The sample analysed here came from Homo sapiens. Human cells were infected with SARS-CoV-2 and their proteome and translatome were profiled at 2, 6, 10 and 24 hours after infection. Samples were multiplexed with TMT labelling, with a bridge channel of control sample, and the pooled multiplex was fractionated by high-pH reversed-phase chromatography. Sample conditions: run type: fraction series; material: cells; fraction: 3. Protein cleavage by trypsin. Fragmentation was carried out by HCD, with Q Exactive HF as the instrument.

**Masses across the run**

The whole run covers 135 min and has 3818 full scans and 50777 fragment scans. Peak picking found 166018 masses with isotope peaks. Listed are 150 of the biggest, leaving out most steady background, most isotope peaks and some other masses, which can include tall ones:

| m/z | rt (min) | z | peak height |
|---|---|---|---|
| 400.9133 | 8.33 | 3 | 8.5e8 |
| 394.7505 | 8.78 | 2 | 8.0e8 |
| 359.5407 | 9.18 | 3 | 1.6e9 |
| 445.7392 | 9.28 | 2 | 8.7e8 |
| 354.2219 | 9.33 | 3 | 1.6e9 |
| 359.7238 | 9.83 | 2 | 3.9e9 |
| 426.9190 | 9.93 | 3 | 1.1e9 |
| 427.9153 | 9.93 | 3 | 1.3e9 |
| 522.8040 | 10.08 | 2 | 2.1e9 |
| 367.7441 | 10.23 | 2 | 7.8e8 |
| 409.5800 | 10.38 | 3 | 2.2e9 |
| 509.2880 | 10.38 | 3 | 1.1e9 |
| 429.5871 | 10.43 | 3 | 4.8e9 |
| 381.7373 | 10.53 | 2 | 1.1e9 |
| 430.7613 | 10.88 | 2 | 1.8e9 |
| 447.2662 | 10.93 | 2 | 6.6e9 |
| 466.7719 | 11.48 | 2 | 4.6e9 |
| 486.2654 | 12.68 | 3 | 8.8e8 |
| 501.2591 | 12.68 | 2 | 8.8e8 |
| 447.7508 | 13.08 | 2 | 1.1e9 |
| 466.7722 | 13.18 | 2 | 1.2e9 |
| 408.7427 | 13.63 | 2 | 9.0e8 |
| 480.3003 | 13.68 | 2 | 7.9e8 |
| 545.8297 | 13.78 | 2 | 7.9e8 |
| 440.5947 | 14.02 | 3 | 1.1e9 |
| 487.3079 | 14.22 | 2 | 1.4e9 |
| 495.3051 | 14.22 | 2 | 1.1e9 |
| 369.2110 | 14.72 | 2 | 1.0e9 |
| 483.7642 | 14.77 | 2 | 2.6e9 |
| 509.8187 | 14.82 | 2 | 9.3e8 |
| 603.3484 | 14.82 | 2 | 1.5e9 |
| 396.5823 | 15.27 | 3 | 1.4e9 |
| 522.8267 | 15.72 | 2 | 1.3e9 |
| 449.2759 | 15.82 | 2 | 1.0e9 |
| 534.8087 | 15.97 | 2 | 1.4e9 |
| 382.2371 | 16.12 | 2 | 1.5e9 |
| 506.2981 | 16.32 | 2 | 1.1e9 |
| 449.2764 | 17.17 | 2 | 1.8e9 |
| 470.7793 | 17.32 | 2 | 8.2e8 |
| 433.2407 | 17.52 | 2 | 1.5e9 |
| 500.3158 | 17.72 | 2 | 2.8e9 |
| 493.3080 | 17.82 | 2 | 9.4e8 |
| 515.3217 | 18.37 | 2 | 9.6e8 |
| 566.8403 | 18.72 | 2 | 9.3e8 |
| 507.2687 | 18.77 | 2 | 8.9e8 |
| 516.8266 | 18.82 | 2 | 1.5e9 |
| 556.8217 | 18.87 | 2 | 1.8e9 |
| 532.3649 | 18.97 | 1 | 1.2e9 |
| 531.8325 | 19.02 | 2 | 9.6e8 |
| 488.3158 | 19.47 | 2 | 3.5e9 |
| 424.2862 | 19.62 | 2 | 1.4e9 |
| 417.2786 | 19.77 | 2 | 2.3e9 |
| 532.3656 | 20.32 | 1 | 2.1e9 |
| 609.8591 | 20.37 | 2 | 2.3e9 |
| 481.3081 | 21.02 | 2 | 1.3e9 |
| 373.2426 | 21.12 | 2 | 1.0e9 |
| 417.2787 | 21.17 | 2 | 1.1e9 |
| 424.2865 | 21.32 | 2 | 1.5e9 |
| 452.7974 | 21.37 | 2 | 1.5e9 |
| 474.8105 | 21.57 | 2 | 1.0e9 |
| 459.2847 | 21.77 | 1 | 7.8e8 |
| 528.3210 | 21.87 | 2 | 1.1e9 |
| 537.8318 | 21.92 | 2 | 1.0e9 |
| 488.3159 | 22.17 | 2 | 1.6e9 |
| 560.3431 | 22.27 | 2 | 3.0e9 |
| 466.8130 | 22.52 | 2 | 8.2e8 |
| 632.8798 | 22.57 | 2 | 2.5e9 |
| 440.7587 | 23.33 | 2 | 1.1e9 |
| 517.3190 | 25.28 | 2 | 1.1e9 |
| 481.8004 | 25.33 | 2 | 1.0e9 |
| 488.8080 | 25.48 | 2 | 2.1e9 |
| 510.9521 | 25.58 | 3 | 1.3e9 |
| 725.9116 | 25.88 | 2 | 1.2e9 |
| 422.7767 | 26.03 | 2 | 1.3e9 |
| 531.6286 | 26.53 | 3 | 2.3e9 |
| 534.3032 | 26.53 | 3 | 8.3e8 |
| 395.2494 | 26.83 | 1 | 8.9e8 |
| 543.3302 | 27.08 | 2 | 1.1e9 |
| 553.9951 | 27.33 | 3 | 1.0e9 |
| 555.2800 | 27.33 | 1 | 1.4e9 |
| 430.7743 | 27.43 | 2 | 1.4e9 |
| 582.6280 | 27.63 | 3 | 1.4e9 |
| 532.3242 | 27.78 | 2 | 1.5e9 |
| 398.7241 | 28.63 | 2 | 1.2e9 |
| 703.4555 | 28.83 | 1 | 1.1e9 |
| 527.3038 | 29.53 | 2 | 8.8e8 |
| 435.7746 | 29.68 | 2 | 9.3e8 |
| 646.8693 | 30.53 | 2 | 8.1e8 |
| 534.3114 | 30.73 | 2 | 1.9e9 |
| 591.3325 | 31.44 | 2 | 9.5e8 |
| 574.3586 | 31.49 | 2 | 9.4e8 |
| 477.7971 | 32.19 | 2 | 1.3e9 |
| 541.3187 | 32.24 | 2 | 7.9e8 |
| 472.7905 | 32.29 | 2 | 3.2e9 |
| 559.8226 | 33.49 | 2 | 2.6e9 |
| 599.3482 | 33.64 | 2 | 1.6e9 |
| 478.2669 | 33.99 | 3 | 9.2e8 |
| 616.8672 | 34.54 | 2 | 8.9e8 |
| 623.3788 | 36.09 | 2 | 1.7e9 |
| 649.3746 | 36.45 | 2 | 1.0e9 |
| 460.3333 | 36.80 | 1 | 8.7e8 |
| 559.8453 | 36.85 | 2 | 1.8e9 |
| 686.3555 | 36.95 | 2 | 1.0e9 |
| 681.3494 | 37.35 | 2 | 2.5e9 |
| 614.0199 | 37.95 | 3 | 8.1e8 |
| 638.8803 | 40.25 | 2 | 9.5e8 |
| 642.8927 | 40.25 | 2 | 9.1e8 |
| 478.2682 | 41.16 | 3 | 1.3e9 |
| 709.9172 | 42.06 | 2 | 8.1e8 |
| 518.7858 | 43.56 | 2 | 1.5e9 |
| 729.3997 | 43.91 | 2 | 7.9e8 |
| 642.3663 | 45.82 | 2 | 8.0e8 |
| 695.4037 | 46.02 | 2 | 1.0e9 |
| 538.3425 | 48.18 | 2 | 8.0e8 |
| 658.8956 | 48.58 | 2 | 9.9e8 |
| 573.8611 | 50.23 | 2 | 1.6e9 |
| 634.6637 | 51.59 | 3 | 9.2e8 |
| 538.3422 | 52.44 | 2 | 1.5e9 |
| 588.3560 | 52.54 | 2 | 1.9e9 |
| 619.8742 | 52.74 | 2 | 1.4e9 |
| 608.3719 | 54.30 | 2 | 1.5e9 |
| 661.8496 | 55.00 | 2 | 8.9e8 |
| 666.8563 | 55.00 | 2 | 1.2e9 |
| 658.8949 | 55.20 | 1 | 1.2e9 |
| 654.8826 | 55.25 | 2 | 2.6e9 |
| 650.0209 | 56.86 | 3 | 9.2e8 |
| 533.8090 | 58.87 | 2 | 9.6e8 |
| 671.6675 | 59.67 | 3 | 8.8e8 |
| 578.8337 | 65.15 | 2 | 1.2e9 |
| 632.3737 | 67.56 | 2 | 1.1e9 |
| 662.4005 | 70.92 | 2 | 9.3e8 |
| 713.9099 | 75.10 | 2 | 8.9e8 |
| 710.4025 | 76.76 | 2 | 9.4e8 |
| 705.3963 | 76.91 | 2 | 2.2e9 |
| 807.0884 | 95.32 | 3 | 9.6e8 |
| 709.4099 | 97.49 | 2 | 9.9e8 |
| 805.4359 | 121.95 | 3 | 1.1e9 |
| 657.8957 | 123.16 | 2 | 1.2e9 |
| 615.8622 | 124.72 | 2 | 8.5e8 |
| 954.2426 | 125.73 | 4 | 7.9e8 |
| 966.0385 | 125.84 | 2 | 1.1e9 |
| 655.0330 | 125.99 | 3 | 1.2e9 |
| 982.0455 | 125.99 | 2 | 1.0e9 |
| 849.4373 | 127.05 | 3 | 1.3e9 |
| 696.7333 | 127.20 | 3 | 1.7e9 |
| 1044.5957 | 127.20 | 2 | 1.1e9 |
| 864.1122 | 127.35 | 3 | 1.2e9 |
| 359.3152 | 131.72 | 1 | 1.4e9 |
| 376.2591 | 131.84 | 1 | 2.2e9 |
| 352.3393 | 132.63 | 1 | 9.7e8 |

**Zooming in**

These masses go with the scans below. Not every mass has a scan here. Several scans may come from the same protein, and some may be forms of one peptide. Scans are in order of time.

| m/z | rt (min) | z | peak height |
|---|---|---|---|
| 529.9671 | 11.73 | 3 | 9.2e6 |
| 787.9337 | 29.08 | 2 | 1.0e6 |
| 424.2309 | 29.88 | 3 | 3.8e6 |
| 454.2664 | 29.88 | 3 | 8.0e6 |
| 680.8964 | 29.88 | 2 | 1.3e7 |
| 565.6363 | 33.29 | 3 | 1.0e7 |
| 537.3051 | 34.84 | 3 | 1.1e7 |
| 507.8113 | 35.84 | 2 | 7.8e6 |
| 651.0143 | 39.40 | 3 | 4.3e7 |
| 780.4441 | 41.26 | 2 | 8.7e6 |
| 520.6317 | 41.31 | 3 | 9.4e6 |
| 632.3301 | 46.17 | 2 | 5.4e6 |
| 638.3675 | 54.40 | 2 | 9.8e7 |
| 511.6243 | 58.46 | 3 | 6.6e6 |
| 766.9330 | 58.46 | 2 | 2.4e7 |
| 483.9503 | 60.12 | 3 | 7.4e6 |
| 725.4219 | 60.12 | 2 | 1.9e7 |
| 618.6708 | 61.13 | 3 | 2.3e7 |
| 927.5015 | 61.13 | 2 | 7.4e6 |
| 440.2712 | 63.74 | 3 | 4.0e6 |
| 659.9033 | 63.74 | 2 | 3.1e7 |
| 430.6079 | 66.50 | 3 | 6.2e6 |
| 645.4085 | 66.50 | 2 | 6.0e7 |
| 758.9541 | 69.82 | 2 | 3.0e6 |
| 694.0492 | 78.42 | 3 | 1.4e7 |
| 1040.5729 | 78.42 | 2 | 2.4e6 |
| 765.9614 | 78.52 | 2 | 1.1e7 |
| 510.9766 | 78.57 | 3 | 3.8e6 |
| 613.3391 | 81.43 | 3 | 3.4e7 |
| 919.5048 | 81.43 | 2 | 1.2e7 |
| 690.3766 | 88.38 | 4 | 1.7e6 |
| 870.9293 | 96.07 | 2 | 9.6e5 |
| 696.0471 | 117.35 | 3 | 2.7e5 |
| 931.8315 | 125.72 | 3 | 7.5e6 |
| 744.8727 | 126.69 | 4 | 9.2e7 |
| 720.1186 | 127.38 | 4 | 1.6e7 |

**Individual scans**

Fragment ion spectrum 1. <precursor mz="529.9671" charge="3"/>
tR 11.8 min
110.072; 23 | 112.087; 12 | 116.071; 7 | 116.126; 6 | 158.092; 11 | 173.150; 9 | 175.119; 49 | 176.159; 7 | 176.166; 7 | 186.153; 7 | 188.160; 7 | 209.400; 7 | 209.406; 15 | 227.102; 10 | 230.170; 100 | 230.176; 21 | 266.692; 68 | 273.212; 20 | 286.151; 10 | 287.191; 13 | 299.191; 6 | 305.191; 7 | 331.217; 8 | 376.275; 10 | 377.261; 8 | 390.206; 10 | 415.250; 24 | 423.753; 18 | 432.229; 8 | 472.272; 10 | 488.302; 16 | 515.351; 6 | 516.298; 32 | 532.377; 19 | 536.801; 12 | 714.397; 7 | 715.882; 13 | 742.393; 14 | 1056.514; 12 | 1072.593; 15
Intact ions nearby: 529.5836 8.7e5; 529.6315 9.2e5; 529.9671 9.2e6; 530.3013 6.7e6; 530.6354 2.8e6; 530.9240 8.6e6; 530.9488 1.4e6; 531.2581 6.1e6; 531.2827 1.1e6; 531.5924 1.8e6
Peptide candidates:
- (tmt)-GQTPEAGADK(tmt)R (almost certain, 99%)
From: Sperm-associated antigen 1 (SPAG1, Q07617)
Ion assignments:
112.087: immonium R-NH3
158.092: y1-NH3
175.119: y1
227.102: int PE
230.170: intact tag
266.692: y2++
287.191: b1
415.250: b2
423.753: y6++
488.302: a3
515.351: y2-NH3
516.298: b3
532.377: y2
536.801: y8++
714.397: a5
742.393: b5
1056.514: b9
1072.593: y8

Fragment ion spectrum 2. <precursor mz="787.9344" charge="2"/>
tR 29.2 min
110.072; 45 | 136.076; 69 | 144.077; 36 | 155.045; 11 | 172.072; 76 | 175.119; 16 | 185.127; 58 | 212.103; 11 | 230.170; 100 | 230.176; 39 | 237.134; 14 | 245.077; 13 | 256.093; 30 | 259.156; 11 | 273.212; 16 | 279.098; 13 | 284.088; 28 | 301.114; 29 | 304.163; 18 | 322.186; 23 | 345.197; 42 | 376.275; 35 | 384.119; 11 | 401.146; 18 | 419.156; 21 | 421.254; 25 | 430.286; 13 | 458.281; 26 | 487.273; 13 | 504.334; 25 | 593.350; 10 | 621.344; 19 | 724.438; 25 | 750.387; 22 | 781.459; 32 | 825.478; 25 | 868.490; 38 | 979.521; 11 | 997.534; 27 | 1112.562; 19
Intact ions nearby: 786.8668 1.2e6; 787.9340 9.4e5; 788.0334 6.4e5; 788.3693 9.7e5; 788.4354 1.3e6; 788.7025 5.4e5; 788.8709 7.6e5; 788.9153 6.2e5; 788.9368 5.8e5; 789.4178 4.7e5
Peptide candidates:
- (tmt)-DLYEPSHGAK(tmt) (almost certain, 99%)
From: Bifunctional 3'-phosphoadenosine 5'-phosphosulfate synthase 1 (PAPSS1, O43252)
Ion assignments:
110.072: immonium H
136.076: immonium Y
230.170: intact tag
345.197: b1
376.275: y1
430.286: a2
458.281: b2
504.334: y3
593.350: a3
621.344: b3
750.387: b4
825.478: y6

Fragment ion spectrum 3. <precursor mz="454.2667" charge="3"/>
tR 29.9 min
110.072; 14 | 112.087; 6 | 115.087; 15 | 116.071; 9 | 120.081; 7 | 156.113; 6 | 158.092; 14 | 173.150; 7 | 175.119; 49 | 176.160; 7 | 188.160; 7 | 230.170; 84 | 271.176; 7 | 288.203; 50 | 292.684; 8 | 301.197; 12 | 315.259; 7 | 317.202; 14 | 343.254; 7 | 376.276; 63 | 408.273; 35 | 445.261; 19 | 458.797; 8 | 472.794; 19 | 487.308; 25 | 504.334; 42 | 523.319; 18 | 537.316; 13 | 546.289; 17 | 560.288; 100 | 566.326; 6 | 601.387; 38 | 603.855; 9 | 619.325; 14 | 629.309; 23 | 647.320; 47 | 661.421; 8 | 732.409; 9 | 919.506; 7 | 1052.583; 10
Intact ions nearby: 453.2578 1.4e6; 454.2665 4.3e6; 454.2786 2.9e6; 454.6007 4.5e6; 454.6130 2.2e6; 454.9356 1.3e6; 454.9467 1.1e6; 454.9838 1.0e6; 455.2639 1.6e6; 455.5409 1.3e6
Peptide candidates:
- (tmt)-SQDSLPQK(tmt) (almost certain, 99%)
From: Alpha-mannosidase 2 (MAN2A1, Q16706)
Ion assignments:
230.170: intact tag
292.684: y3-NH3++
301.197: y3++
317.202: b1
376.276: y1
445.261: b2
487.308: y2-NH3
504.334: y2
560.288: b3
601.387: y3
619.325: a4
629.309: b4-H2O
647.320: b4

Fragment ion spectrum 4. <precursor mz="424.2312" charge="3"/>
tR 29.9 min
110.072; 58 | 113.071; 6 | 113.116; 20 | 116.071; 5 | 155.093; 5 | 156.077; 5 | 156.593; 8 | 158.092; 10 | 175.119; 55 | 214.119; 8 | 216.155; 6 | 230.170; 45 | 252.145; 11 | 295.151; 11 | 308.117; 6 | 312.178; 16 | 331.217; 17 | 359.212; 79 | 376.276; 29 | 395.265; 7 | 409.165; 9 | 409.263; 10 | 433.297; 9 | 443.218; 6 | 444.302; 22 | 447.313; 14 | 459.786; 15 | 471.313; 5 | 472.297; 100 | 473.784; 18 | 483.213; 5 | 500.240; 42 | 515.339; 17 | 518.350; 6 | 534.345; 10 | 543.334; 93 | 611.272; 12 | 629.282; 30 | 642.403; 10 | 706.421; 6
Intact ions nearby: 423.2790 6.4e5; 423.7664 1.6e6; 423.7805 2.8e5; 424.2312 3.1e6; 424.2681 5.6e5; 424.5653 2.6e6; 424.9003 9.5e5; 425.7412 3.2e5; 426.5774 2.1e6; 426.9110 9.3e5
Peptide candidates:
- (tmt)-ELAVEGMHR (almost certain, 99%)
From: Leucine--tRNA ligase, cytoplasmic (LARS1, Q9P2J5)
Ion assignments:
110.072: immonium H
156.593: y2++
158.092: y1-NH3
175.119: y1
230.170: intact tag
295.151: y2-NH3
312.178: y2
331.217: a1
359.212: b1
443.218: y3
444.302: a2
472.297: b2
483.213: y4-NH3
500.240: y4
515.339: a3
543.334: b3
611.272: y5-H2O
629.282: y5
642.403: b4

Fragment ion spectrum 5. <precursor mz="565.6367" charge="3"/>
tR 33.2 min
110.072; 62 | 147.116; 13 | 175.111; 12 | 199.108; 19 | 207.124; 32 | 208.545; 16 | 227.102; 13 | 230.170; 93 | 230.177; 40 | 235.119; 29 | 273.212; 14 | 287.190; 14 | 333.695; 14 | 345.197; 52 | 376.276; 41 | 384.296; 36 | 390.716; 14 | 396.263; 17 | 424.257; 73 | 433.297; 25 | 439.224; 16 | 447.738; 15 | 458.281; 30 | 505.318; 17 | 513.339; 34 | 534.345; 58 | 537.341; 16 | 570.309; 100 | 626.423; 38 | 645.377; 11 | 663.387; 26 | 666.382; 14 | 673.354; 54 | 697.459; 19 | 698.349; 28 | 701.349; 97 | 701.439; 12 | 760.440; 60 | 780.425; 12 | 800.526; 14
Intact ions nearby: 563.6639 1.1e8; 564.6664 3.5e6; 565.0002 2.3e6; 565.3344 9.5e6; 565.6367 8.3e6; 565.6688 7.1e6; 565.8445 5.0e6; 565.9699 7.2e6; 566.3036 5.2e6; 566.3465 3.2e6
Peptide candidates:
- (tmt)-DPAGMPHPETGK(tmt) (almost certain, 99%)
From: Bifunctional 3'-phosphoadenosine 5'-phosphosulfate synthase 1 (PAPSS1, O43252)
Ion assignments:
110.072: immonium H
199.108: int PE-CO
207.124: int PH-CO
227.102: int PE
230.170: intact tag
235.119: int PH
345.197: b1
376.276: y1
433.297: y2
534.345: y3
570.309: b4
645.377: y4-H2O
663.387: y4
673.354: a5
701.349: b5
760.440: y5

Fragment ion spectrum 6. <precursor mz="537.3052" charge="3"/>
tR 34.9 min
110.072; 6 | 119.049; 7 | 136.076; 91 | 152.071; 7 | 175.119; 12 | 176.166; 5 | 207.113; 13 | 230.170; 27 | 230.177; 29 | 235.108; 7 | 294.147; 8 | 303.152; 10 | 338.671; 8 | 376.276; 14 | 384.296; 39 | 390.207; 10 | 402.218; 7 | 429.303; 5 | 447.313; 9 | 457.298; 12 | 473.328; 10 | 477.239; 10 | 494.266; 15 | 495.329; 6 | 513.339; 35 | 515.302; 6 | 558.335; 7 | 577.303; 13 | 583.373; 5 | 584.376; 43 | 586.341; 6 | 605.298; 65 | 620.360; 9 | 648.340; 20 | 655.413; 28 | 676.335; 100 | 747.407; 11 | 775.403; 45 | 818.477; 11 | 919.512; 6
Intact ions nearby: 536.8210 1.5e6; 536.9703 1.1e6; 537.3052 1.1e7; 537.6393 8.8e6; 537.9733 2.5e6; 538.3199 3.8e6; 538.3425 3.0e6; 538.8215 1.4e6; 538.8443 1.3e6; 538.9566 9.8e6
Peptide candidates:
- (tmt)-GGLYSQEQAAK(tmt) (highly likely, 90%)
From: Guanine nucleotide-binding protein-like 3-like protein (GNL3L, Q9NVN8)
Ion assignments:
136.076: immonium Y
230.170: intact tag
376.276: y1
429.303: a3
447.313: y2
457.298: b3
577.303: y8++
620.360: b4

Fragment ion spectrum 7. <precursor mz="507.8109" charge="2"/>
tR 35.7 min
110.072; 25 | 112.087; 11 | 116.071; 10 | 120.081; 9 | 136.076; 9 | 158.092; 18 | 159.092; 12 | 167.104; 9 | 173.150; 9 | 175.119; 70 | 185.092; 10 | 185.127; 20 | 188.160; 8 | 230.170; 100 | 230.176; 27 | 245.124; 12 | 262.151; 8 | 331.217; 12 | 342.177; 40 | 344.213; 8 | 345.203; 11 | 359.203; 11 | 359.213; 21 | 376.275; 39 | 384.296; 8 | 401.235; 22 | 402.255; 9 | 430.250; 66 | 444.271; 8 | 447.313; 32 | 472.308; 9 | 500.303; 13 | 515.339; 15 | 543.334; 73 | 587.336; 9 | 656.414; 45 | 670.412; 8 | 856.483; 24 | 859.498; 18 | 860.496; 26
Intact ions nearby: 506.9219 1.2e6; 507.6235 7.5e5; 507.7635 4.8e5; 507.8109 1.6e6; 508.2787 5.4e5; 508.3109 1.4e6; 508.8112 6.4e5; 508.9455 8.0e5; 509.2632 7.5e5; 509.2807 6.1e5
Peptide candidates:
- (tmt)-EAILPSR (almost certain, 99%)
From: Protein TEX261 (TEX261, Q6UWH6)
Ion assignments:
112.087: immonium R-NH3
158.092: y1-NH3
175.119: y1
185.092: int PS
185.127: int AI
230.170: intact tag
245.124: y2-NH3
262.151: y2
331.217: a1
342.177: y3-NH3
359.203: y3
359.213: b1
402.255: a2
430.250: b2
515.339: a3
543.334: b3
656.414: b4

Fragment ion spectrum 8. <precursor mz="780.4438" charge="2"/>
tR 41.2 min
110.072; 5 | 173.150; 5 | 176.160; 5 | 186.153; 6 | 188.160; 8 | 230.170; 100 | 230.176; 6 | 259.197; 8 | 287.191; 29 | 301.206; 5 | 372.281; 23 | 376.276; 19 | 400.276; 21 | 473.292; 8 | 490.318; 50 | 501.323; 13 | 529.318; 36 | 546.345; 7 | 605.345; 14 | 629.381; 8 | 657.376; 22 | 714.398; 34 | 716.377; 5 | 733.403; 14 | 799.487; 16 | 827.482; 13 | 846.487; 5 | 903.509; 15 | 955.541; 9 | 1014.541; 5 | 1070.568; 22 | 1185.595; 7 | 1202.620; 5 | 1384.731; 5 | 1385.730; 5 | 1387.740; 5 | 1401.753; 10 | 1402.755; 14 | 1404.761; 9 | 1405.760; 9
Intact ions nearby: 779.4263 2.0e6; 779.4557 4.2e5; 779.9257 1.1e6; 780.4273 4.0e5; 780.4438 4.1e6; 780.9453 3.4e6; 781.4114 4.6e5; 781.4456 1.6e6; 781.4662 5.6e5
Peptide candidates:
- (tmt)-GLEQGIQDNK(tmt) (almost certain, 99%)
From: Alpha-mannosidase 2 (MAN2A1, Q16706)
Ion assignments:
230.170: intact tag
259.197: a1
287.191: b1
372.281: a2
376.276: y1
400.276: b2
473.292: y2-NH3
490.318: y2
501.323: a3
529.318: b3
605.345: y3
629.381: a4
657.376: b4
714.398: b5
716.377: y4-NH3
733.403: y4
799.487: a6
827.482: b6
846.487: y5
903.509: y6
955.541: b7
1014.541: y7-NH3
1070.568: b8

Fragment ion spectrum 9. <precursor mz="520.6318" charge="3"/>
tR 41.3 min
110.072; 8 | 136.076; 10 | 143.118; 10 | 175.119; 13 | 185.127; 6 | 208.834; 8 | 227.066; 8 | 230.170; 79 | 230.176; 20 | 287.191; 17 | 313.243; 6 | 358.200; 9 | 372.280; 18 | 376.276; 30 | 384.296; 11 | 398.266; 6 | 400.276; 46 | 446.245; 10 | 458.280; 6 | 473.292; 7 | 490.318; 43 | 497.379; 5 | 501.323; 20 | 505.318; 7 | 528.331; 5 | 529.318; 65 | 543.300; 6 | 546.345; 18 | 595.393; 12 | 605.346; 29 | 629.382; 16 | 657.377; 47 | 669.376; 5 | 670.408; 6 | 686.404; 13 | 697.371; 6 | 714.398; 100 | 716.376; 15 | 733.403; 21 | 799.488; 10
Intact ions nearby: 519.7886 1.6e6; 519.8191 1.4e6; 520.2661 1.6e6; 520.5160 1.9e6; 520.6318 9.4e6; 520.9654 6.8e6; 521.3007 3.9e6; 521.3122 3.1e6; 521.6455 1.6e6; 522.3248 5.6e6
The same neutral mass as scan 8, in a different charge state and at about the same time. The peaks in common include scan 8's b2, b3, b4, b5, y1, y2, y3 and y4.
Peptide candidates:
- (tmt)-GLEQGIQDNK(tmt) (almost certain, 99%)
From: Alpha-mannosidase 2 (MAN2A1, Q16706)
Ion assignments:
230.170: intact tag
287.191: b1
358.200: y4-H2O++
372.280: a2
376.276: y1
400.276: b2
473.292: y2-NH3
490.318: y2
501.323: a3
529.318: b3
605.346: y3
629.382: a4
657.377: b4
686.404: a5
697.371: b5-NH3
714.398: b5
716.376: y4-NH3
733.403: y4

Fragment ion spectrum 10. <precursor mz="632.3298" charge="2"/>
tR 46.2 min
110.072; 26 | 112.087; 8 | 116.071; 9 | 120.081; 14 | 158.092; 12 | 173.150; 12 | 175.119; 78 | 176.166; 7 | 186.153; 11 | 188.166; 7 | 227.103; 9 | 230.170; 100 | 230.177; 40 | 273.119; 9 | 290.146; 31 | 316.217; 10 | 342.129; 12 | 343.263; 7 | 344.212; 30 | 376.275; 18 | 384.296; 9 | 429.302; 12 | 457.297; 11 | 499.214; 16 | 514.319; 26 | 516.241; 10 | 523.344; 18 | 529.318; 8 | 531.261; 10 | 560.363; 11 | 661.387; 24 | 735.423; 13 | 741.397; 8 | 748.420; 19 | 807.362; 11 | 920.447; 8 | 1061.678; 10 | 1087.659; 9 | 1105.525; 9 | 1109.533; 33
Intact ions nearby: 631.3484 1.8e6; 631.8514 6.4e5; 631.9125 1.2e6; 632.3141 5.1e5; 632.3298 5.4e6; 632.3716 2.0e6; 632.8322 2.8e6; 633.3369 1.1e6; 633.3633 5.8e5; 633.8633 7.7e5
Peptide candidates:
- (tmt)-NLGFSPEDR (almost certain, 99%)
From: Bifunctional 3'-phosphoadenosine 5'-phosphosulfate synthase 1 (PAPSS1, O43252)
Ion assignments:
112.087: immonium R-NH3
120.081: immonium F
158.092: y1-NH3
175.119: y1
227.103: int PE
230.170: intact tag
273.119: y2-NH3
290.146: y2
316.217: a1
342.129: int PED
344.212: b1
429.302: a2
457.297: b2
499.214: y4-NH3
514.319: b3
516.241: y4
661.387: b4
748.420: b5
807.362: y7
920.447: y8

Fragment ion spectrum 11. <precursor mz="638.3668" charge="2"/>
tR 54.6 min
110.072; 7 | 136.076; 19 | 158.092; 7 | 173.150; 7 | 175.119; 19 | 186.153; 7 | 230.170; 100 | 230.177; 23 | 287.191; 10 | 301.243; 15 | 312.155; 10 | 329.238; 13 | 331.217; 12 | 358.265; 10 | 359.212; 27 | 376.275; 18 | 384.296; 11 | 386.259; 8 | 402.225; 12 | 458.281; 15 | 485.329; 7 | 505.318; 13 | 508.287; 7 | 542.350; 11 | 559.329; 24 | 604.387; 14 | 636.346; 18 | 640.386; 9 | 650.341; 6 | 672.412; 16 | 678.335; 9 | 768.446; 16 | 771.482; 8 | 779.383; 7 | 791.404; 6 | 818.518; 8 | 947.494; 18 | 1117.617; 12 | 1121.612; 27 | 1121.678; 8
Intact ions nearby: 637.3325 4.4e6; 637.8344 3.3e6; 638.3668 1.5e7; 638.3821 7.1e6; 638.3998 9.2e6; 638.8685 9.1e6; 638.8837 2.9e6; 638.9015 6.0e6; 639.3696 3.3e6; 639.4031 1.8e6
Peptide candidates:
- (tmt)-GVVGPELYGR (almost certain, 99%)
From: Epiplakin (EPPK1, P58107)
Ion assignments:
136.076: immonium Y
158.092: y1-NH3
175.119: y1
230.170: intact tag
287.191: b1
358.265: a2
386.259: b2
485.329: b3
508.287: y4
542.350: b4
768.446: b6
791.404: y7

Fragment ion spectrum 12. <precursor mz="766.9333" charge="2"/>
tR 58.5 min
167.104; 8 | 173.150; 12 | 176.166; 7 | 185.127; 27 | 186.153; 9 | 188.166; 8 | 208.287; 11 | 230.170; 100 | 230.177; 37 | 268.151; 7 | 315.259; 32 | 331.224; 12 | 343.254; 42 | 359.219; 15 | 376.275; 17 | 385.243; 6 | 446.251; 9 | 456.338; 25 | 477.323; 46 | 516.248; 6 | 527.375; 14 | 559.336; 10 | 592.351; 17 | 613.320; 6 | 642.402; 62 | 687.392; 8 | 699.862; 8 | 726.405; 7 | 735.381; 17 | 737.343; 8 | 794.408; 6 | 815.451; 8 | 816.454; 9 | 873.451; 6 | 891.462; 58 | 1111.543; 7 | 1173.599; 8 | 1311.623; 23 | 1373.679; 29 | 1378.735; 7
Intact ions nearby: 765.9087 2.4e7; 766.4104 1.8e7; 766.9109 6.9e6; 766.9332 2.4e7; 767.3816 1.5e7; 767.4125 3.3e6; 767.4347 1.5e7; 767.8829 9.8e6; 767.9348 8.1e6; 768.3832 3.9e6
Peptide candidates:
- (tmt)-ILADPSDDTK(tmt) (almost certain, 99%)
From: Epiplakin (EPPK1, P58107)
Ion assignments:
185.127: int LA
230.170: intact tag
315.259: a1
343.254: b1
376.275: y1
456.338: b2
477.323: y2
527.375: b3
592.351: y3
642.402: b4
794.408: y5
873.451: y6-H2O
891.462: y6

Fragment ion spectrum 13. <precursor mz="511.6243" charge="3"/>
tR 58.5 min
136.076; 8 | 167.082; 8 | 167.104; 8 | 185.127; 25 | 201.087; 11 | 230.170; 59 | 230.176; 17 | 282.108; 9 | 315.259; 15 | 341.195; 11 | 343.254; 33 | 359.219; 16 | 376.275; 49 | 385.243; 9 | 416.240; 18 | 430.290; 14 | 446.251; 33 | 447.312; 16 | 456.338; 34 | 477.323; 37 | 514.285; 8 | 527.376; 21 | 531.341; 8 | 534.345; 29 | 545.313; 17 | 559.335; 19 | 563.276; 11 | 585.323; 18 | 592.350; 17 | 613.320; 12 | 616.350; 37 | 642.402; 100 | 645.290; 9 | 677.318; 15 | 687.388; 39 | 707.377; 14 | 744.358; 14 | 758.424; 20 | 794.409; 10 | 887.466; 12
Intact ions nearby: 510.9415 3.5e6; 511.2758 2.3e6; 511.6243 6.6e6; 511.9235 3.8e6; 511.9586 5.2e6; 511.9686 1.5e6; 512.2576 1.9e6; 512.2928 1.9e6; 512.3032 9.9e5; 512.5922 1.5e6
Same neutral mass as scan 12, at another charge and at about the same time. The peaks in common include scan 12's b1, b2, b3, b4, y1, y2, y3 and y5.
Peptide candidates:
- (tmt)-ILADPSDDTK(tmt) (almost certain, 99%)
From: Epiplakin (EPPK1, P58107)
Ion assignments:
230.170: intact tag
315.259: a1
343.254: b1
376.275: y1
456.338: b2
477.323: y2
527.376: b3
592.350: y3
642.402: b4
707.377: y4
794.409: y5
Further peaks fit a co-eluting peptide: (tmt)-SVEAAAELSAK(tmt) (3+), giving y2 447.312, y3 534.345, b3 545.313, b4 616.350, b5 687.388, b6 758.424, b7 887.466

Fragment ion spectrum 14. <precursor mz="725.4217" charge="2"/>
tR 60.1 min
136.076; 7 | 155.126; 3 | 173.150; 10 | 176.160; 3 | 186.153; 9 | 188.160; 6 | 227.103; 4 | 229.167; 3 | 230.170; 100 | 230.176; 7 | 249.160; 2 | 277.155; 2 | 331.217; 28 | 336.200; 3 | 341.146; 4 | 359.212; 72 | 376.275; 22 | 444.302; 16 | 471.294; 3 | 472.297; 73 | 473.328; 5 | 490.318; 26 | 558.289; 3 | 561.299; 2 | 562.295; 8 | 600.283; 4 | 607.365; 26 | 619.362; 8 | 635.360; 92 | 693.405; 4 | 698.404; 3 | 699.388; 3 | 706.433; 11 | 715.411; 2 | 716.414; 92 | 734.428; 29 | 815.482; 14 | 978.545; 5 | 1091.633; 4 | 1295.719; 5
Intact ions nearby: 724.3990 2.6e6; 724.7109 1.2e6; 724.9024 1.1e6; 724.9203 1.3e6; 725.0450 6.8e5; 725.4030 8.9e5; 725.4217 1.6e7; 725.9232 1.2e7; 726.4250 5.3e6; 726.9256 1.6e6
Peptide candidates:
- (tmt)-ELYVPENK(tmt) (almost certain, 99%)
From: Bifunctional 3'-phosphoadenosine 5'-phosphosulfate synthase 1 (PAPSS1, O43252)
Ion assignments:
136.076: immonium Y
227.103: int PE
230.170: intact tag
249.160: int LY-CO
277.155: int LY
331.217: a1
341.146: int PEN
359.212: b1
376.275: y1
444.302: a2
472.297: b2
490.318: y2
607.365: a3
619.362: y3
635.360: b3
698.404: y4-H2O
699.388: y4-NH3
706.433: a4
716.414: y4
734.428: b4
815.482: y5
978.545: y6
1091.633: y7

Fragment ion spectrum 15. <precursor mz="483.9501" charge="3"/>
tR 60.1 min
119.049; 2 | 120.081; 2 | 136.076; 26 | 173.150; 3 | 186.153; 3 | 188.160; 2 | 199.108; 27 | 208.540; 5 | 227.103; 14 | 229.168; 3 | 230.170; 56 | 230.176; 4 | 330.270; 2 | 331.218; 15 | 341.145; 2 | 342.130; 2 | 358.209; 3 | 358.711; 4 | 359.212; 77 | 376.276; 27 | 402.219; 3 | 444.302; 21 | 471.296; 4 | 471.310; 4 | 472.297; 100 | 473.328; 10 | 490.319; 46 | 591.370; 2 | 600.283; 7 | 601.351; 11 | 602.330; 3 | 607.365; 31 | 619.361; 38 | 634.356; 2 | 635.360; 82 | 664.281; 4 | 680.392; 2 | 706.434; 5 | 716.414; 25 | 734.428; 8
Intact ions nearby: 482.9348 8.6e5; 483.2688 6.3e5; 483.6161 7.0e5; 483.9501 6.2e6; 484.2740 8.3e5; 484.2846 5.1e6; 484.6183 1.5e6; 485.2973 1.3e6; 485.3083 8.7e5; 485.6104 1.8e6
The same neutral mass as scan 14, in a different charge state and at about the same time. Shared peaks include that scan's b1, b2, b3, b4, y1, y2, y3 and y4.
Peptide candidates:
- (tmt)-ELYVPENK(tmt) (almost certain, 99%)
From: Bifunctional 3'-phosphoadenosine 5'-phosphosulfate synthase 1 (PAPSS1, O43252)
Ion assignments:
136.076: immonium Y
199.108: int PE-CO
227.103: int PE
230.170: intact tag
331.218: a1
341.145: int PEN
358.711: y4++
359.212: b1
376.276: y1
444.302: a2
472.297: b2
490.319: y2
601.351: y3-H2O
602.330: y3-NH3
607.365: a3
619.361: y3
635.360: b3
706.434: a4
716.414: y4
734.428: b4

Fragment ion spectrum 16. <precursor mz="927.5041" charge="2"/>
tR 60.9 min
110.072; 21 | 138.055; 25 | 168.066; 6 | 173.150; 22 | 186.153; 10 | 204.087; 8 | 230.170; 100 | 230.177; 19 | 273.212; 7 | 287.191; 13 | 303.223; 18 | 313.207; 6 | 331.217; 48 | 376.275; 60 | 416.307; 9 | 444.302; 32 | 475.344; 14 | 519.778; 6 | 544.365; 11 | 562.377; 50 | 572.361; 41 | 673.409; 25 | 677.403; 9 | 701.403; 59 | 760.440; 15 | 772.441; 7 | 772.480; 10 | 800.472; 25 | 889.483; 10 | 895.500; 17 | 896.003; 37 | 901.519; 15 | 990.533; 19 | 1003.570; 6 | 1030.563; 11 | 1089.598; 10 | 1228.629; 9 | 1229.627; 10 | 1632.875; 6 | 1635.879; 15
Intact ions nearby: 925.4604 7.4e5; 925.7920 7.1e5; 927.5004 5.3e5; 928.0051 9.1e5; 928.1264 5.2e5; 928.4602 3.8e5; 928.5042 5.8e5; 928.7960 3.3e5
Peptide candidates:
- (tmt)-TLQEVTEM(ox)DSVK(tmt) (almost certain, 99%)
From: Epiplakin (EPPK1, P58107)
Ion assignments:
230.170: intact tag
303.223: a1
331.217: b1
376.275: y1
416.307: a2
444.302: b2
475.344: y2
544.365: a3
562.377: y3
572.361: b3
673.409: a4
677.403: y4
701.403: b4
760.440: y5-CH4SO
772.480: a5
800.472: b5
889.483: y6-CH4SO
895.500: parent-CH4SO++
901.519: b6
990.533: y7-CH4SO
1030.563: b7
1089.598: y8-CH4SO
1228.629: b9-CH4SO
1229.627: b9-CH4SO M+1

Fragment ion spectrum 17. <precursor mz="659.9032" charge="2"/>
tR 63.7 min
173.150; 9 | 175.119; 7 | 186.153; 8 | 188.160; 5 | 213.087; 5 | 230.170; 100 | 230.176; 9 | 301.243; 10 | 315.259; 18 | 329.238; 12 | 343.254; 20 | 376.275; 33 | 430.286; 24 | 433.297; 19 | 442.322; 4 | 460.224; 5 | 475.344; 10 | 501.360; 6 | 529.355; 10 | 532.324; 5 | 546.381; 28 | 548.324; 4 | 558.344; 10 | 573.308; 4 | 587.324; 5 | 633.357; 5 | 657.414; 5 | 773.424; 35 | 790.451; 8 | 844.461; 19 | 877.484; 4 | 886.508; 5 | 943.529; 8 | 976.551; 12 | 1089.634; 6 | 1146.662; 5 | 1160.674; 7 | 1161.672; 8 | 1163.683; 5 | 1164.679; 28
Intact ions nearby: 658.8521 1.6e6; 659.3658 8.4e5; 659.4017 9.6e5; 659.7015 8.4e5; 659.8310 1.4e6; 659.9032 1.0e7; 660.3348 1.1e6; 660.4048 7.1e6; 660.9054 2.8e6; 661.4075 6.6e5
Peptide candidates:
- (tmt)-LSVEDAVK(tmt) (almost certain, 99%)
From: Epiplakin (EPPK1, P58107)
Ion assignments:
230.170: intact tag
315.259: a1
343.254: b1
376.275: y1
430.286: b2
475.344: y2
501.360: a3
529.355: b3
546.381: y3
773.424: b5
790.451: y5
844.461: b6
943.529: b7
976.551: y7

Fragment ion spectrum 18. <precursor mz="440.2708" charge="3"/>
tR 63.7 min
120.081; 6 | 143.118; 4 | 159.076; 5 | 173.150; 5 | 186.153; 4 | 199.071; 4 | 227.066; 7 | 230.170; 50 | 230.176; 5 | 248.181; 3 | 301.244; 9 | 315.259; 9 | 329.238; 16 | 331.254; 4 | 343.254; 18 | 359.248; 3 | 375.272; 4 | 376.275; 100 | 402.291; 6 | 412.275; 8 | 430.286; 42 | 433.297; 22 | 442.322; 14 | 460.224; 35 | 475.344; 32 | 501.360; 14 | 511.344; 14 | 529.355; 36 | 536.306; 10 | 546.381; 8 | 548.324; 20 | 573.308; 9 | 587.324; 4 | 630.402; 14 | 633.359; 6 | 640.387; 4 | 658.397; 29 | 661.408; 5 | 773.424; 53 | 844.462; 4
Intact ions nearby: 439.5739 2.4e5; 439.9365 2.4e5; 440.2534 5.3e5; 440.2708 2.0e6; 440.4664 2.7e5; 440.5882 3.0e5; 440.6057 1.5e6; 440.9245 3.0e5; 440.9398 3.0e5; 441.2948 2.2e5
Same neutral mass as scan 17, in a different charge state and at about the same time. Recurring here: that scan's b1, b2, b3, b5, b6, y1, y2 and y3.
Peptide candidates:
- (tmt)-LSVEDAVK(tmt) (almost certain, 99%)
From: Epiplakin (EPPK1, P58107)
Ion assignments:
230.170: intact tag
315.259: a1
343.254: b1
359.248: y1-NH3
376.275: y1
402.291: a2
412.275: b2-H2O
430.286: b2
475.344: y2
501.360: a3
511.344: b3-H2O
529.355: b3
546.381: y3
630.402: a4
640.387: b4-H2O
658.397: b4
661.408: y4
773.424: b5
844.462: b6

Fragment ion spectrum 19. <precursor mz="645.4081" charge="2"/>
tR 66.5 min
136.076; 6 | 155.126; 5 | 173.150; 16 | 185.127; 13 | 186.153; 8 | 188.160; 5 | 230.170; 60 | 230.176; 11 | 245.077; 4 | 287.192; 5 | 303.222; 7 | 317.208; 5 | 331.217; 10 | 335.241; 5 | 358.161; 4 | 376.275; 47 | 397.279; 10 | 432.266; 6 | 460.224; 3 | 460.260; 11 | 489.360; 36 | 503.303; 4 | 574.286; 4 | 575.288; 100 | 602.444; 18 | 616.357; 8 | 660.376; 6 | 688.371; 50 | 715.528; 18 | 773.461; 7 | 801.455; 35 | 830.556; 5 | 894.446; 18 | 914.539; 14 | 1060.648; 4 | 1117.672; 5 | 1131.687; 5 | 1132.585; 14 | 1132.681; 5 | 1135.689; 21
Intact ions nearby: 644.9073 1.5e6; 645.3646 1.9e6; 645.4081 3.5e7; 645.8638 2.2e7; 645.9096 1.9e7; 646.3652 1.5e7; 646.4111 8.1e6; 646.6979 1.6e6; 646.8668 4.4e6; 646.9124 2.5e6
Peptide candidates:
- (tmt)-TEDIIIK(tmt) (more likely than not, 70%)
- (tmt)-TEDILLK(tmt) (less likely, 25%)
Mass alone cannot separate the I and L versions.
From: Leucine--tRNA ligase, cytoplasmic (LARS1, Q9P2J5) (or a close relative)
Ion assignments (best match):
230.170: intact tag
245.077: int ED
303.222: a1
331.217: b1
358.161: int EDI
376.275: y1
432.266: a2
460.260: b2
489.360: y2
575.288: b3
602.444: y3
660.376: a4
688.371: b4
715.528: y4
773.461: a5
801.455: b5
830.556: y5
914.539: b6

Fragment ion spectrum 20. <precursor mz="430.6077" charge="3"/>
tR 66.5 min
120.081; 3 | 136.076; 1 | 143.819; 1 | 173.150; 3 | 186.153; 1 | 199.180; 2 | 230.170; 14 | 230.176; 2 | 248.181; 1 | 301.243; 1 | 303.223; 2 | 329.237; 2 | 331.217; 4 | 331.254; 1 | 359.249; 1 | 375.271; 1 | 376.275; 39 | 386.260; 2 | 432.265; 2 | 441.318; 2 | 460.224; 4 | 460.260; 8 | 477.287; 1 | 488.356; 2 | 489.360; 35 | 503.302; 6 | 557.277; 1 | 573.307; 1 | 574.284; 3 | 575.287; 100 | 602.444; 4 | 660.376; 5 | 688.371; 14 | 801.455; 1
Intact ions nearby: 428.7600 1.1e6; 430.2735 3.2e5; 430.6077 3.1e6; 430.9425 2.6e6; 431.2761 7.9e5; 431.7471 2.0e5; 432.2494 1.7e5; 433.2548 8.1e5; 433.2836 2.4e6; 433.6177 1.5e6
Peptide candidates:
- (tmt)-TEDIIIK(tmt) (more likely than not, 70%)
- (tmt)-TEDILLK(tmt) (less likely, 25%)
Mass alone cannot separate the I and L versions.
From: Leucine--tRNA ligase, cytoplasmic (LARS1, Q9P2J5) (or a close relative)
Ion assignments (best match):
230.170: intact tag
303.223: a1
331.217: b1
359.249: y1-NH3
376.275: y1
432.265: a2
460.260: b2
489.360: y2
557.277: b3-H2O
575.287: b3
602.444: y3
660.376: a4
688.371: b4
801.455: b5

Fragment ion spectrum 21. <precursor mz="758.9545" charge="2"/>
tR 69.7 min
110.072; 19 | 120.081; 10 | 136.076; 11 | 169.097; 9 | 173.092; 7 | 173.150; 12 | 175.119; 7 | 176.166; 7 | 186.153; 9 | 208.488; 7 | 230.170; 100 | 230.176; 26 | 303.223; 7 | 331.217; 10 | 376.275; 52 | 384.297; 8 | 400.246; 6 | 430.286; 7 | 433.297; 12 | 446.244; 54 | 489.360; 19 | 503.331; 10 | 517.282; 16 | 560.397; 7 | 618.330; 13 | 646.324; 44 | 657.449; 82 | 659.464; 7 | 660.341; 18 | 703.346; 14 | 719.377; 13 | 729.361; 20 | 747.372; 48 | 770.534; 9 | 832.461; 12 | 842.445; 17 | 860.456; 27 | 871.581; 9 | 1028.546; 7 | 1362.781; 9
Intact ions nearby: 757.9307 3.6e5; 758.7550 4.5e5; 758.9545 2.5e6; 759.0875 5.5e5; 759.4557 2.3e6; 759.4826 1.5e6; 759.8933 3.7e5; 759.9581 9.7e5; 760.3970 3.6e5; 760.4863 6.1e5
Peptide candidates:
- (tmt)-TDAETLPALK(tmt) (almost certain, 99%)
From: Bifunctional 3'-phosphoadenosine 5'-phosphosulfate synthase 1 (PAPSS1, O43252)
Ion assignments:
169.097: int PA
230.170: intact tag
303.223: a1
331.217: b1
376.275: y1
446.244: b2
489.360: y2
517.282: b3
560.397: y3
618.330: a4
646.324: b4
657.449: y4
719.377: a5
729.361: b5-H2O
747.372: b5
770.534: y5
832.461: a6
842.445: b6-H2O
860.456: b6
871.581: y6
1028.546: b8

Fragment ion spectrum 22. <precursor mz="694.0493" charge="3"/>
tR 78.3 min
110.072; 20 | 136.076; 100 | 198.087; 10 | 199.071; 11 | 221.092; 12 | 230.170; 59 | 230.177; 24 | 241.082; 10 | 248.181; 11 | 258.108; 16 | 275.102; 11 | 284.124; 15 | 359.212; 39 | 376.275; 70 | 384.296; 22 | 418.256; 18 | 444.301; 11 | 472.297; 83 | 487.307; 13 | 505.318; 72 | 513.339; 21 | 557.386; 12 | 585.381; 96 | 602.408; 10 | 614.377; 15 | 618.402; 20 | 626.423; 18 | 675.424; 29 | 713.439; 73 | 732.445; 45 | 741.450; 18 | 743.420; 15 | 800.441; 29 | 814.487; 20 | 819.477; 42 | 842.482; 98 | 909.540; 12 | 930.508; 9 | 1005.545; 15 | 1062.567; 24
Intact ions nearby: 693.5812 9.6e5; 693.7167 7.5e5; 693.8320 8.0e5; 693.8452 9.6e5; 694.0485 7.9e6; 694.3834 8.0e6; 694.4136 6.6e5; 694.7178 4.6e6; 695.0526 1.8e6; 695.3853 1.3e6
Peptide candidates:
- (tmt)-ELIQEYGAQSGGLEK(tmt) (almost certain, 99%)
From: Epiplakin (EPPK1, P58107)
Ion assignments:
136.076: immonium Y
221.092: int YG
230.170: intact tag
258.108: int QE
359.212: b1
376.275: y1
444.301: a2
472.297: b2
487.307: y2-H2O
505.318: y2
557.386: a3
585.381: b3
618.402: y3
675.424: y4
713.439: b4
732.445: y5
814.487: a5
819.477: y6
842.482: b5
930.508: y7-NH3
1005.545: b6
1062.567: b7

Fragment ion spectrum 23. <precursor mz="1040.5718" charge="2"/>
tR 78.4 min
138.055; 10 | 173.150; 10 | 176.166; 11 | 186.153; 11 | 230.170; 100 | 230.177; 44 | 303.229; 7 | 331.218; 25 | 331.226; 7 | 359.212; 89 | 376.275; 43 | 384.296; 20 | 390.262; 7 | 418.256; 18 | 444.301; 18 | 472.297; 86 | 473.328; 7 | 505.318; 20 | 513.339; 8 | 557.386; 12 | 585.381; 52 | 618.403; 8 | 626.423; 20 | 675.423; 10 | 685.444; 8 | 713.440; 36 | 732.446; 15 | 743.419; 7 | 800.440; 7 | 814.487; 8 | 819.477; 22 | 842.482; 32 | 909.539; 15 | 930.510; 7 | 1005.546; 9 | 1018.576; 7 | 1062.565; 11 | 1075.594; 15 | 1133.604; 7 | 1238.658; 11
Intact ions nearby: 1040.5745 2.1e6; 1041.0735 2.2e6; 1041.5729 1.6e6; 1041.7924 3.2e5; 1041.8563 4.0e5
Same neutral mass as scan 22, in a different charge state and at about the same time. The peaks in common include that scan's b6, b7, y1, y2, y3, y4, y5 and y6.
Peptide candidates:
- (tmt)-ELIQEYGAQSGGLEK(tmt) (almost certain, 99%)
From: Epiplakin (EPPK1, P58107)
Ion assignments:
230.170: intact tag
331.218: a1
359.212: b1
376.275: y1
444.301: a2
472.297: b2
505.318: y2
557.386: a3
585.381: b3
618.403: y3
675.423: y4
685.444: a4
713.440: b4
732.446: y5
814.487: a5
819.477: y6
842.482: b5
930.510: y7-NH3
1005.546: b6
1018.576: y8
1062.565: b7
1075.594: y9
1133.604: b8
1238.658: y10

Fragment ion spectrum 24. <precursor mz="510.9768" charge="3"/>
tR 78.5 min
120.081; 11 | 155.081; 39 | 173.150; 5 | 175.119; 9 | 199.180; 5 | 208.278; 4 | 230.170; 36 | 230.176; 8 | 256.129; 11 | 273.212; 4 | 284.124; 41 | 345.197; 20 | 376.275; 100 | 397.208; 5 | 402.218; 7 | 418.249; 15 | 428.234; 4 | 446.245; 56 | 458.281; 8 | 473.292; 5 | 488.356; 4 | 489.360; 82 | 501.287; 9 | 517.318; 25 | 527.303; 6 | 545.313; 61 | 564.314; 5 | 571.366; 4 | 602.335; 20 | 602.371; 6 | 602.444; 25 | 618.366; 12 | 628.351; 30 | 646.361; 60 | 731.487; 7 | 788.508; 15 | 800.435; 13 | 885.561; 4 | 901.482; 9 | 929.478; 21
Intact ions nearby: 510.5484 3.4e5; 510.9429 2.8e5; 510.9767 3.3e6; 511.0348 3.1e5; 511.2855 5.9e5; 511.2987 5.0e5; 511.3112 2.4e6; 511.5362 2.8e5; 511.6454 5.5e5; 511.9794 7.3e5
Peptide candidates:
- (tmt)-DTVTPGELLK(tmt) (almost certain, 99%)
From: Epiplakin (EPPK1, P58107)
Ion assignments:
155.081: int PG
230.170: intact tag
256.129: int TPG
284.124: int PGE
345.197: b1
376.275: y1
397.208: int PGEL
418.249: a2
428.234: b2-H2O
446.245: b2
489.360: y2
517.318: a3
527.303: b3-H2O
545.313: b3
602.444: y3
618.366: a4
628.351: b4-H2O
646.361: b4
731.487: y4
788.508: y5
800.435: b6
885.561: y6
901.482: a7
929.478: b7

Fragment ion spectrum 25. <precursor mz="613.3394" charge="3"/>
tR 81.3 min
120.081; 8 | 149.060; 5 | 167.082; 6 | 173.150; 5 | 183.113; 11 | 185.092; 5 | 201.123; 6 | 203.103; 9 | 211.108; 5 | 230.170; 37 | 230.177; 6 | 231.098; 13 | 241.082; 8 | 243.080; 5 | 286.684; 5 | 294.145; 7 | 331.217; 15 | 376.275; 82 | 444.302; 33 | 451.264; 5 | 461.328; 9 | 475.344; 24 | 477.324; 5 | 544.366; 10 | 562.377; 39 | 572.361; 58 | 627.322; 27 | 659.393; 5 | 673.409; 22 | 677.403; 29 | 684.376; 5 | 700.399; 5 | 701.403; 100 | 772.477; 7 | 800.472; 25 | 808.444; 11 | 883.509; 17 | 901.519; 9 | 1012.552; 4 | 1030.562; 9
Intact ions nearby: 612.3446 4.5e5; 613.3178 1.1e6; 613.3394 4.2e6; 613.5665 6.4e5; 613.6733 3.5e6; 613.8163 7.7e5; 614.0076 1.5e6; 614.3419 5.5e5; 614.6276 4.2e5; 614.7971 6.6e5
Relative to scan 16, this peptide measures about 16.00 Da lighter. Shared peaks include scan 16's b4, b5, b6, b7, y1, y2, y3 and y4.
Peptide candidates:
- (tmt)-TLQEVTEMDSVK(tmt) (almost certain, 99%)
From: Epiplakin (EPPK1, P58107)
Ion assignments:
183.113: int VT-H2O
201.123: int VT
203.103: int TE-CO
230.170: intact tag
231.098: int TE
331.217: b1
376.275: y1
444.302: b2
475.344: y2
544.366: a3
562.377: y3
572.361: b3
659.393: y4-H2O
673.409: a4
677.403: y4
684.376: b4-NH3
701.403: b4
772.477: a5
800.472: b5
808.444: y5
883.509: b6-H2O
901.519: b6
1012.552: b7-H2O
1030.562: b7

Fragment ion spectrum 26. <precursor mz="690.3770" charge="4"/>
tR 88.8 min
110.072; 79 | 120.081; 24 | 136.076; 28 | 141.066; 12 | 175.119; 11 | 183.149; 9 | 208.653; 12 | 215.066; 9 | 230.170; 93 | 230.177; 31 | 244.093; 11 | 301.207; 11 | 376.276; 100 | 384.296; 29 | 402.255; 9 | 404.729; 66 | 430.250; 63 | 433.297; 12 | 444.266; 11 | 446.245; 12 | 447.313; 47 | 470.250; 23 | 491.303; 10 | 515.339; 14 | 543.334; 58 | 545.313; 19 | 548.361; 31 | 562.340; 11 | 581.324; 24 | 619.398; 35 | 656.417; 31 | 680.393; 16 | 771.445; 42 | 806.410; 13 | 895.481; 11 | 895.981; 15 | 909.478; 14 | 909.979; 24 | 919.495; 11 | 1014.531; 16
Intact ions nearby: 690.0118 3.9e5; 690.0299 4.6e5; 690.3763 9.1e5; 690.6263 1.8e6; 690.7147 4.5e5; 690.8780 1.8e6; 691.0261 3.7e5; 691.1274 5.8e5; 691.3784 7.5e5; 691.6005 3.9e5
Peptide candidates:
- (tmt)-AEIIDQDLYERLEHGQATAK(tmt) (almost certain, 99%)
From: Epiplakin (EPPK1, P58107)
Ion assignments:
110.072: immonium H
136.076: immonium Y
230.170: intact tag
244.093: int DQ
301.207: b1
376.276: y1
402.255: a2
430.250: b2
447.313: y2
515.339: a3
543.334: b3
548.361: y3
619.398: y4
656.417: b4
771.445: b5
909.478: b13++
909.979: b13++ M+1
1014.531: b7

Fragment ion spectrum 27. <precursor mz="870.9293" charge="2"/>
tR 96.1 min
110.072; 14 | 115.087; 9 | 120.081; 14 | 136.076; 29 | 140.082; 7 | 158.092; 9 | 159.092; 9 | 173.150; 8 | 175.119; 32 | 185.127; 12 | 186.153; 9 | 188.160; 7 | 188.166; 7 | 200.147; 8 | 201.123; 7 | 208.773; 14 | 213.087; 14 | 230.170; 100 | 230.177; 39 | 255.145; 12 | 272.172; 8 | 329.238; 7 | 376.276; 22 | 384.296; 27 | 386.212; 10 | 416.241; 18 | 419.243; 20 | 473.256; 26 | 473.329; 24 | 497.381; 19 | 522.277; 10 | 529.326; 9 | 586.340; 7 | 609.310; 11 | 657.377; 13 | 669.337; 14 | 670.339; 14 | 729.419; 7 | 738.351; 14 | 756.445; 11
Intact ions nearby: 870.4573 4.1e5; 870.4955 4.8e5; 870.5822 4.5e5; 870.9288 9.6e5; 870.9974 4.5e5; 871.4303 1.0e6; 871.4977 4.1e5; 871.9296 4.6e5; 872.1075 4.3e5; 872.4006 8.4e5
Peptide candidates:
- (tmt)-YESELQMPDIMR (highly likely, 90%)
From: N-alpha-acetyltransferase 30 (NAA30, Q147X3)
Ion assignments:
136.076: immonium Y
158.092: y1-NH3
175.119: y1
230.170: intact tag
419.243: y3
522.277: b2
609.310: b3
738.351: b4

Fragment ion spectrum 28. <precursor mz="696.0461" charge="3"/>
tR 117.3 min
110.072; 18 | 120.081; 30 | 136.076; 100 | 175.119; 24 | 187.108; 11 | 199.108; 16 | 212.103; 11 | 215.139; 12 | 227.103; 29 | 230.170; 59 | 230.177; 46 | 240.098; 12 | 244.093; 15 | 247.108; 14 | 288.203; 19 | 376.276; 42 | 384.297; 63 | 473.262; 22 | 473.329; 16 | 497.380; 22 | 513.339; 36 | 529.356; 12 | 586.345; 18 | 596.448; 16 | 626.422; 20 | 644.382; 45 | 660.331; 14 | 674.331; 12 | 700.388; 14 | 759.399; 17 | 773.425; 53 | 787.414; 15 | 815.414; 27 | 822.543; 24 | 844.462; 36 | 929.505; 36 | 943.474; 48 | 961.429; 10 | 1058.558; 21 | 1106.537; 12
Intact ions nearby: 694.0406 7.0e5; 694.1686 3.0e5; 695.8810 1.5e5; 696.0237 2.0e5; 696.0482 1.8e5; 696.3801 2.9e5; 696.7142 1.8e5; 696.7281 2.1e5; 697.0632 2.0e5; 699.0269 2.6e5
Peptide candidates:
- (tmt)-LSVDEAVDVGLVNEELR (almost certain, 99%)
From: Epiplakin (EPPK1, P58107)
Ion assignments:
175.119: y1
230.170: intact tag
288.203: y2
529.356: b3
644.382: b4
660.331: y5
759.399: y6
773.425: b5
844.462: b6
929.505: y8
1058.558: b8

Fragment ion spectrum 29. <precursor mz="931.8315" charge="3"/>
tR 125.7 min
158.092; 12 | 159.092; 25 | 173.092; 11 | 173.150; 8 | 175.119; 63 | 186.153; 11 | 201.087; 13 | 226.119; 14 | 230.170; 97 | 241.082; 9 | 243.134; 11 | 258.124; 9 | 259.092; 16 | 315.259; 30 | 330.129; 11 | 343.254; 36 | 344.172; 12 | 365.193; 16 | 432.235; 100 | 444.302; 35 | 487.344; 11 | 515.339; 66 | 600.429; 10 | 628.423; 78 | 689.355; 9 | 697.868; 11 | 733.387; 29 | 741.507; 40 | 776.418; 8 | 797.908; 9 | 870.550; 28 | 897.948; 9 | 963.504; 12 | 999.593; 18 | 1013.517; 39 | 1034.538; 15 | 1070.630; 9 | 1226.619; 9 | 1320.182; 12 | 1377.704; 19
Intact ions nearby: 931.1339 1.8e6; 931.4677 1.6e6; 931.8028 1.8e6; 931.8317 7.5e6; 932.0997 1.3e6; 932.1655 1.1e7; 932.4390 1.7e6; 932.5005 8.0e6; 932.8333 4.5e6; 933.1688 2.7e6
Peptide candidates:
- (tmt)-LTAIIEEAEEAPGARPQLQDAWR (almost certain, 99%)
From: Epiplakin (EPPK1, P58107)
Ion assignments:
158.092: y1-NH3
159.092: immonium W
173.092: int TA
175.119: y1
201.087: int EA
226.119: int PQ
230.170: intact tag
241.082: int EE-H2O
243.134: int IE
258.124: int AW
259.092: int EE
315.259: a1
330.129: int EEA
343.254: b1
344.172: y2-NH3
432.235: y3
444.302: b2
487.344: a3
515.339: b3
600.429: a4
628.423: b4
689.355: y12-NH3++
697.868: y12++
733.387: y13++
741.507: b5
797.908: y14++
870.550: b6
897.948: y16++
999.593: b7
1013.517: y8
1070.630: b8
1377.704: y12-NH3

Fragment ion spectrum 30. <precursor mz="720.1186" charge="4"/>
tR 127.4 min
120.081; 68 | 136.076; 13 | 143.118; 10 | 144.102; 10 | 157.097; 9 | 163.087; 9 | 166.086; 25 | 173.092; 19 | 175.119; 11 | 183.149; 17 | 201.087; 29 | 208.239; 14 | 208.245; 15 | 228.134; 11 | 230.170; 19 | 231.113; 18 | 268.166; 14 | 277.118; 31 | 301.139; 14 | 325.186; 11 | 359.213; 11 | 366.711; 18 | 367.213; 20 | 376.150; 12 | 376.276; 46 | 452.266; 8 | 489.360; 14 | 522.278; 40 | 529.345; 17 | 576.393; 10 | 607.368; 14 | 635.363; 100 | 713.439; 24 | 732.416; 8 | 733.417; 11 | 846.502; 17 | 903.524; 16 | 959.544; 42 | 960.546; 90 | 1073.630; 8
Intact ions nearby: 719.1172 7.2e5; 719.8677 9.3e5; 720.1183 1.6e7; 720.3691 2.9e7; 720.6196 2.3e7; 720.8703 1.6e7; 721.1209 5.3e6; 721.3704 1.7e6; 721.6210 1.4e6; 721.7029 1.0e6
Peptide candidates:
- (tmt)-LALADAGDTVEDANFVEAMADAGILR (about even, 60%)
- something unlisted (about even, 40%)
From: Leucine--tRNA ligase, cytoplasmic (LARS1, Q9P2J5), if the peptide is right
Ion assignments:
120.081: immonium F
175.119: y1
230.170: intact tag
529.345: y5
713.439: b5

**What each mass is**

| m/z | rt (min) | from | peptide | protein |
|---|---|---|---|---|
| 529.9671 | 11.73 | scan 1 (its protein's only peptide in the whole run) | (tmt)-GQTPEAGADK(tmt)R | SPAG1 (rests on one peptide) |
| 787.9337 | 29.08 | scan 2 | (tmt)-DLYEPSHGAK(tmt) | PAPSS1 |
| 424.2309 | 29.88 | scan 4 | (tmt)-ELAVEGMHR | LARS1 |
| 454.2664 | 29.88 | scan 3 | (tmt)-SQDSLPQK(tmt) | MAN2A1 |
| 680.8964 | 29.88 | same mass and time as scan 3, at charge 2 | (tmt)-SQDSLPQK(tmt) | MAN2A1 |
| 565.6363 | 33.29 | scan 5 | (tmt)-DPAGMPHPETGK(tmt) | PAPSS1 |
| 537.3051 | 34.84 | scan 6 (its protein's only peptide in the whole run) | (tmt)-GGLYSQEQAAK(tmt) | GNL3L (rests on one peptide) |
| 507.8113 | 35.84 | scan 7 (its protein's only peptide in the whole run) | (tmt)-EAILPSR | TEX261 (rests on one peptide) |
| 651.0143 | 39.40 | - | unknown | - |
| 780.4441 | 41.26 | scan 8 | (tmt)-GLEQGIQDNK(tmt) | MAN2A1 |
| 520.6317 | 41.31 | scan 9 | (tmt)-GLEQGIQDNK(tmt) | MAN2A1 |
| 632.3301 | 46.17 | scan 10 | (tmt)-NLGFSPEDR | PAPSS1 |
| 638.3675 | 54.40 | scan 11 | (tmt)-GVVGPELYGR | EPPK1 |
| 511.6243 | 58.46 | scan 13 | (tmt)-ILADPSDDTK(tmt) | EPPK1 |
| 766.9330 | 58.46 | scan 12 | (tmt)-ILADPSDDTK(tmt) | EPPK1 |
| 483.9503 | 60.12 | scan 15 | (tmt)-ELYVPENK(tmt) | PAPSS1 |
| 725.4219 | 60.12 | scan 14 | (tmt)-ELYVPENK(tmt) | PAPSS1 |
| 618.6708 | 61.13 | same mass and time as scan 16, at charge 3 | (tmt)-TLQEVTEM(ox)DSVK(tmt) | EPPK1 |
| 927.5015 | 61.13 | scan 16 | (tmt)-TLQEVTEM(ox)DSVK(tmt) | EPPK1 |
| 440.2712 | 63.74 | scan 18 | (tmt)-LSVEDAVK(tmt) | EPPK1 |
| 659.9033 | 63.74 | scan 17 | (tmt)-LSVEDAVK(tmt) | EPPK1 |
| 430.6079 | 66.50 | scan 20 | (tmt)-TEDIIIK(tmt) (I or L uncertain) | LARS1 (or a close relative) |
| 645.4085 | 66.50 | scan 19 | (tmt)-TEDIIIK(tmt) (I or L uncertain) | LARS1 (or a close relative) |
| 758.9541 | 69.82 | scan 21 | (tmt)-TDAETLPALK(tmt) | PAPSS1 |
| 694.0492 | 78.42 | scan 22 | (tmt)-ELIQEYGAQSGGLEK(tmt) | EPPK1 |
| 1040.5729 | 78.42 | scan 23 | (tmt)-ELIQEYGAQSGGLEK(tmt) | EPPK1 |
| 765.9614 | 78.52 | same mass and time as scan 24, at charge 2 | (tmt)-DTVTPGELLK(tmt) | EPPK1 |
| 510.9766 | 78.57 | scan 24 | (tmt)-DTVTPGELLK(tmt) | EPPK1 |
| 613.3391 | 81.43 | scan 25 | (tmt)-TLQEVTEMDSVK(tmt) | EPPK1 |
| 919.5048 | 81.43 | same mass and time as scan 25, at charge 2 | (tmt)-TLQEVTEMDSVK(tmt) | EPPK1 |
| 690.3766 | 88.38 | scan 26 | (tmt)-AEIIDQDLYERLEHGQATAK(tmt) | EPPK1 |
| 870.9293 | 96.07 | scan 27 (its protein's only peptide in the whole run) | (tmt)-YESELQMPDIMR | NAA30 (rests on one peptide) |
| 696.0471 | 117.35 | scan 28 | (tmt)-LSVDEAVDVGLVNEELR | EPPK1 |
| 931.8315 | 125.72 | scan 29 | (tmt)-LTAIIEEAEEAPGARPQLQDAWR | EPPK1 |
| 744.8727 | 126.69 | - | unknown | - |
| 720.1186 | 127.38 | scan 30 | (tmt)-LALADAGDTVEDANFVEAMADAGILR (uncertain) | LARS1, if the peptide is right |

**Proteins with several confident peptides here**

- Scans 2, 5, 10, 14, 15 and 21: 5 peptides of Bifunctional 3'-phosphoadenosine 5'-phosphosulfate synthase 1 (PAPSS1, O43252). These scans cover residues 98-106, 236-243, 249-258 and 523-544 of its 624 residues.
- Scans 3, 8 and 9: 2 peptides of Alpha-mannosidase 2 (MAN2A1, Q16706). These scans cover residues 631-638 and 965-974 of its 1144 residues.
- Scans 4, 19 and 20: 2 peptides of Leucine--tRNA ligase, cytoplasmic (LARS1, Q9P2J5). These scans cover residues 131-137 and 837-845 of its 1176 residues. 1 of the peptides could also come from a close relative. Scan 30 may belong here too.
- Scans 11, 12, 13, 16, 17, 18, 22, 23, 24, 25, 26, 28 and 29: 9 peptides of Epiplakin (EPPK1, P58107). These scans cover residues 565-594, 991-1000, 1298-1305, 1717-1726, 1812-1826, 1949-1965, 2571-2593 and 2742-2753 of its 5088 residues.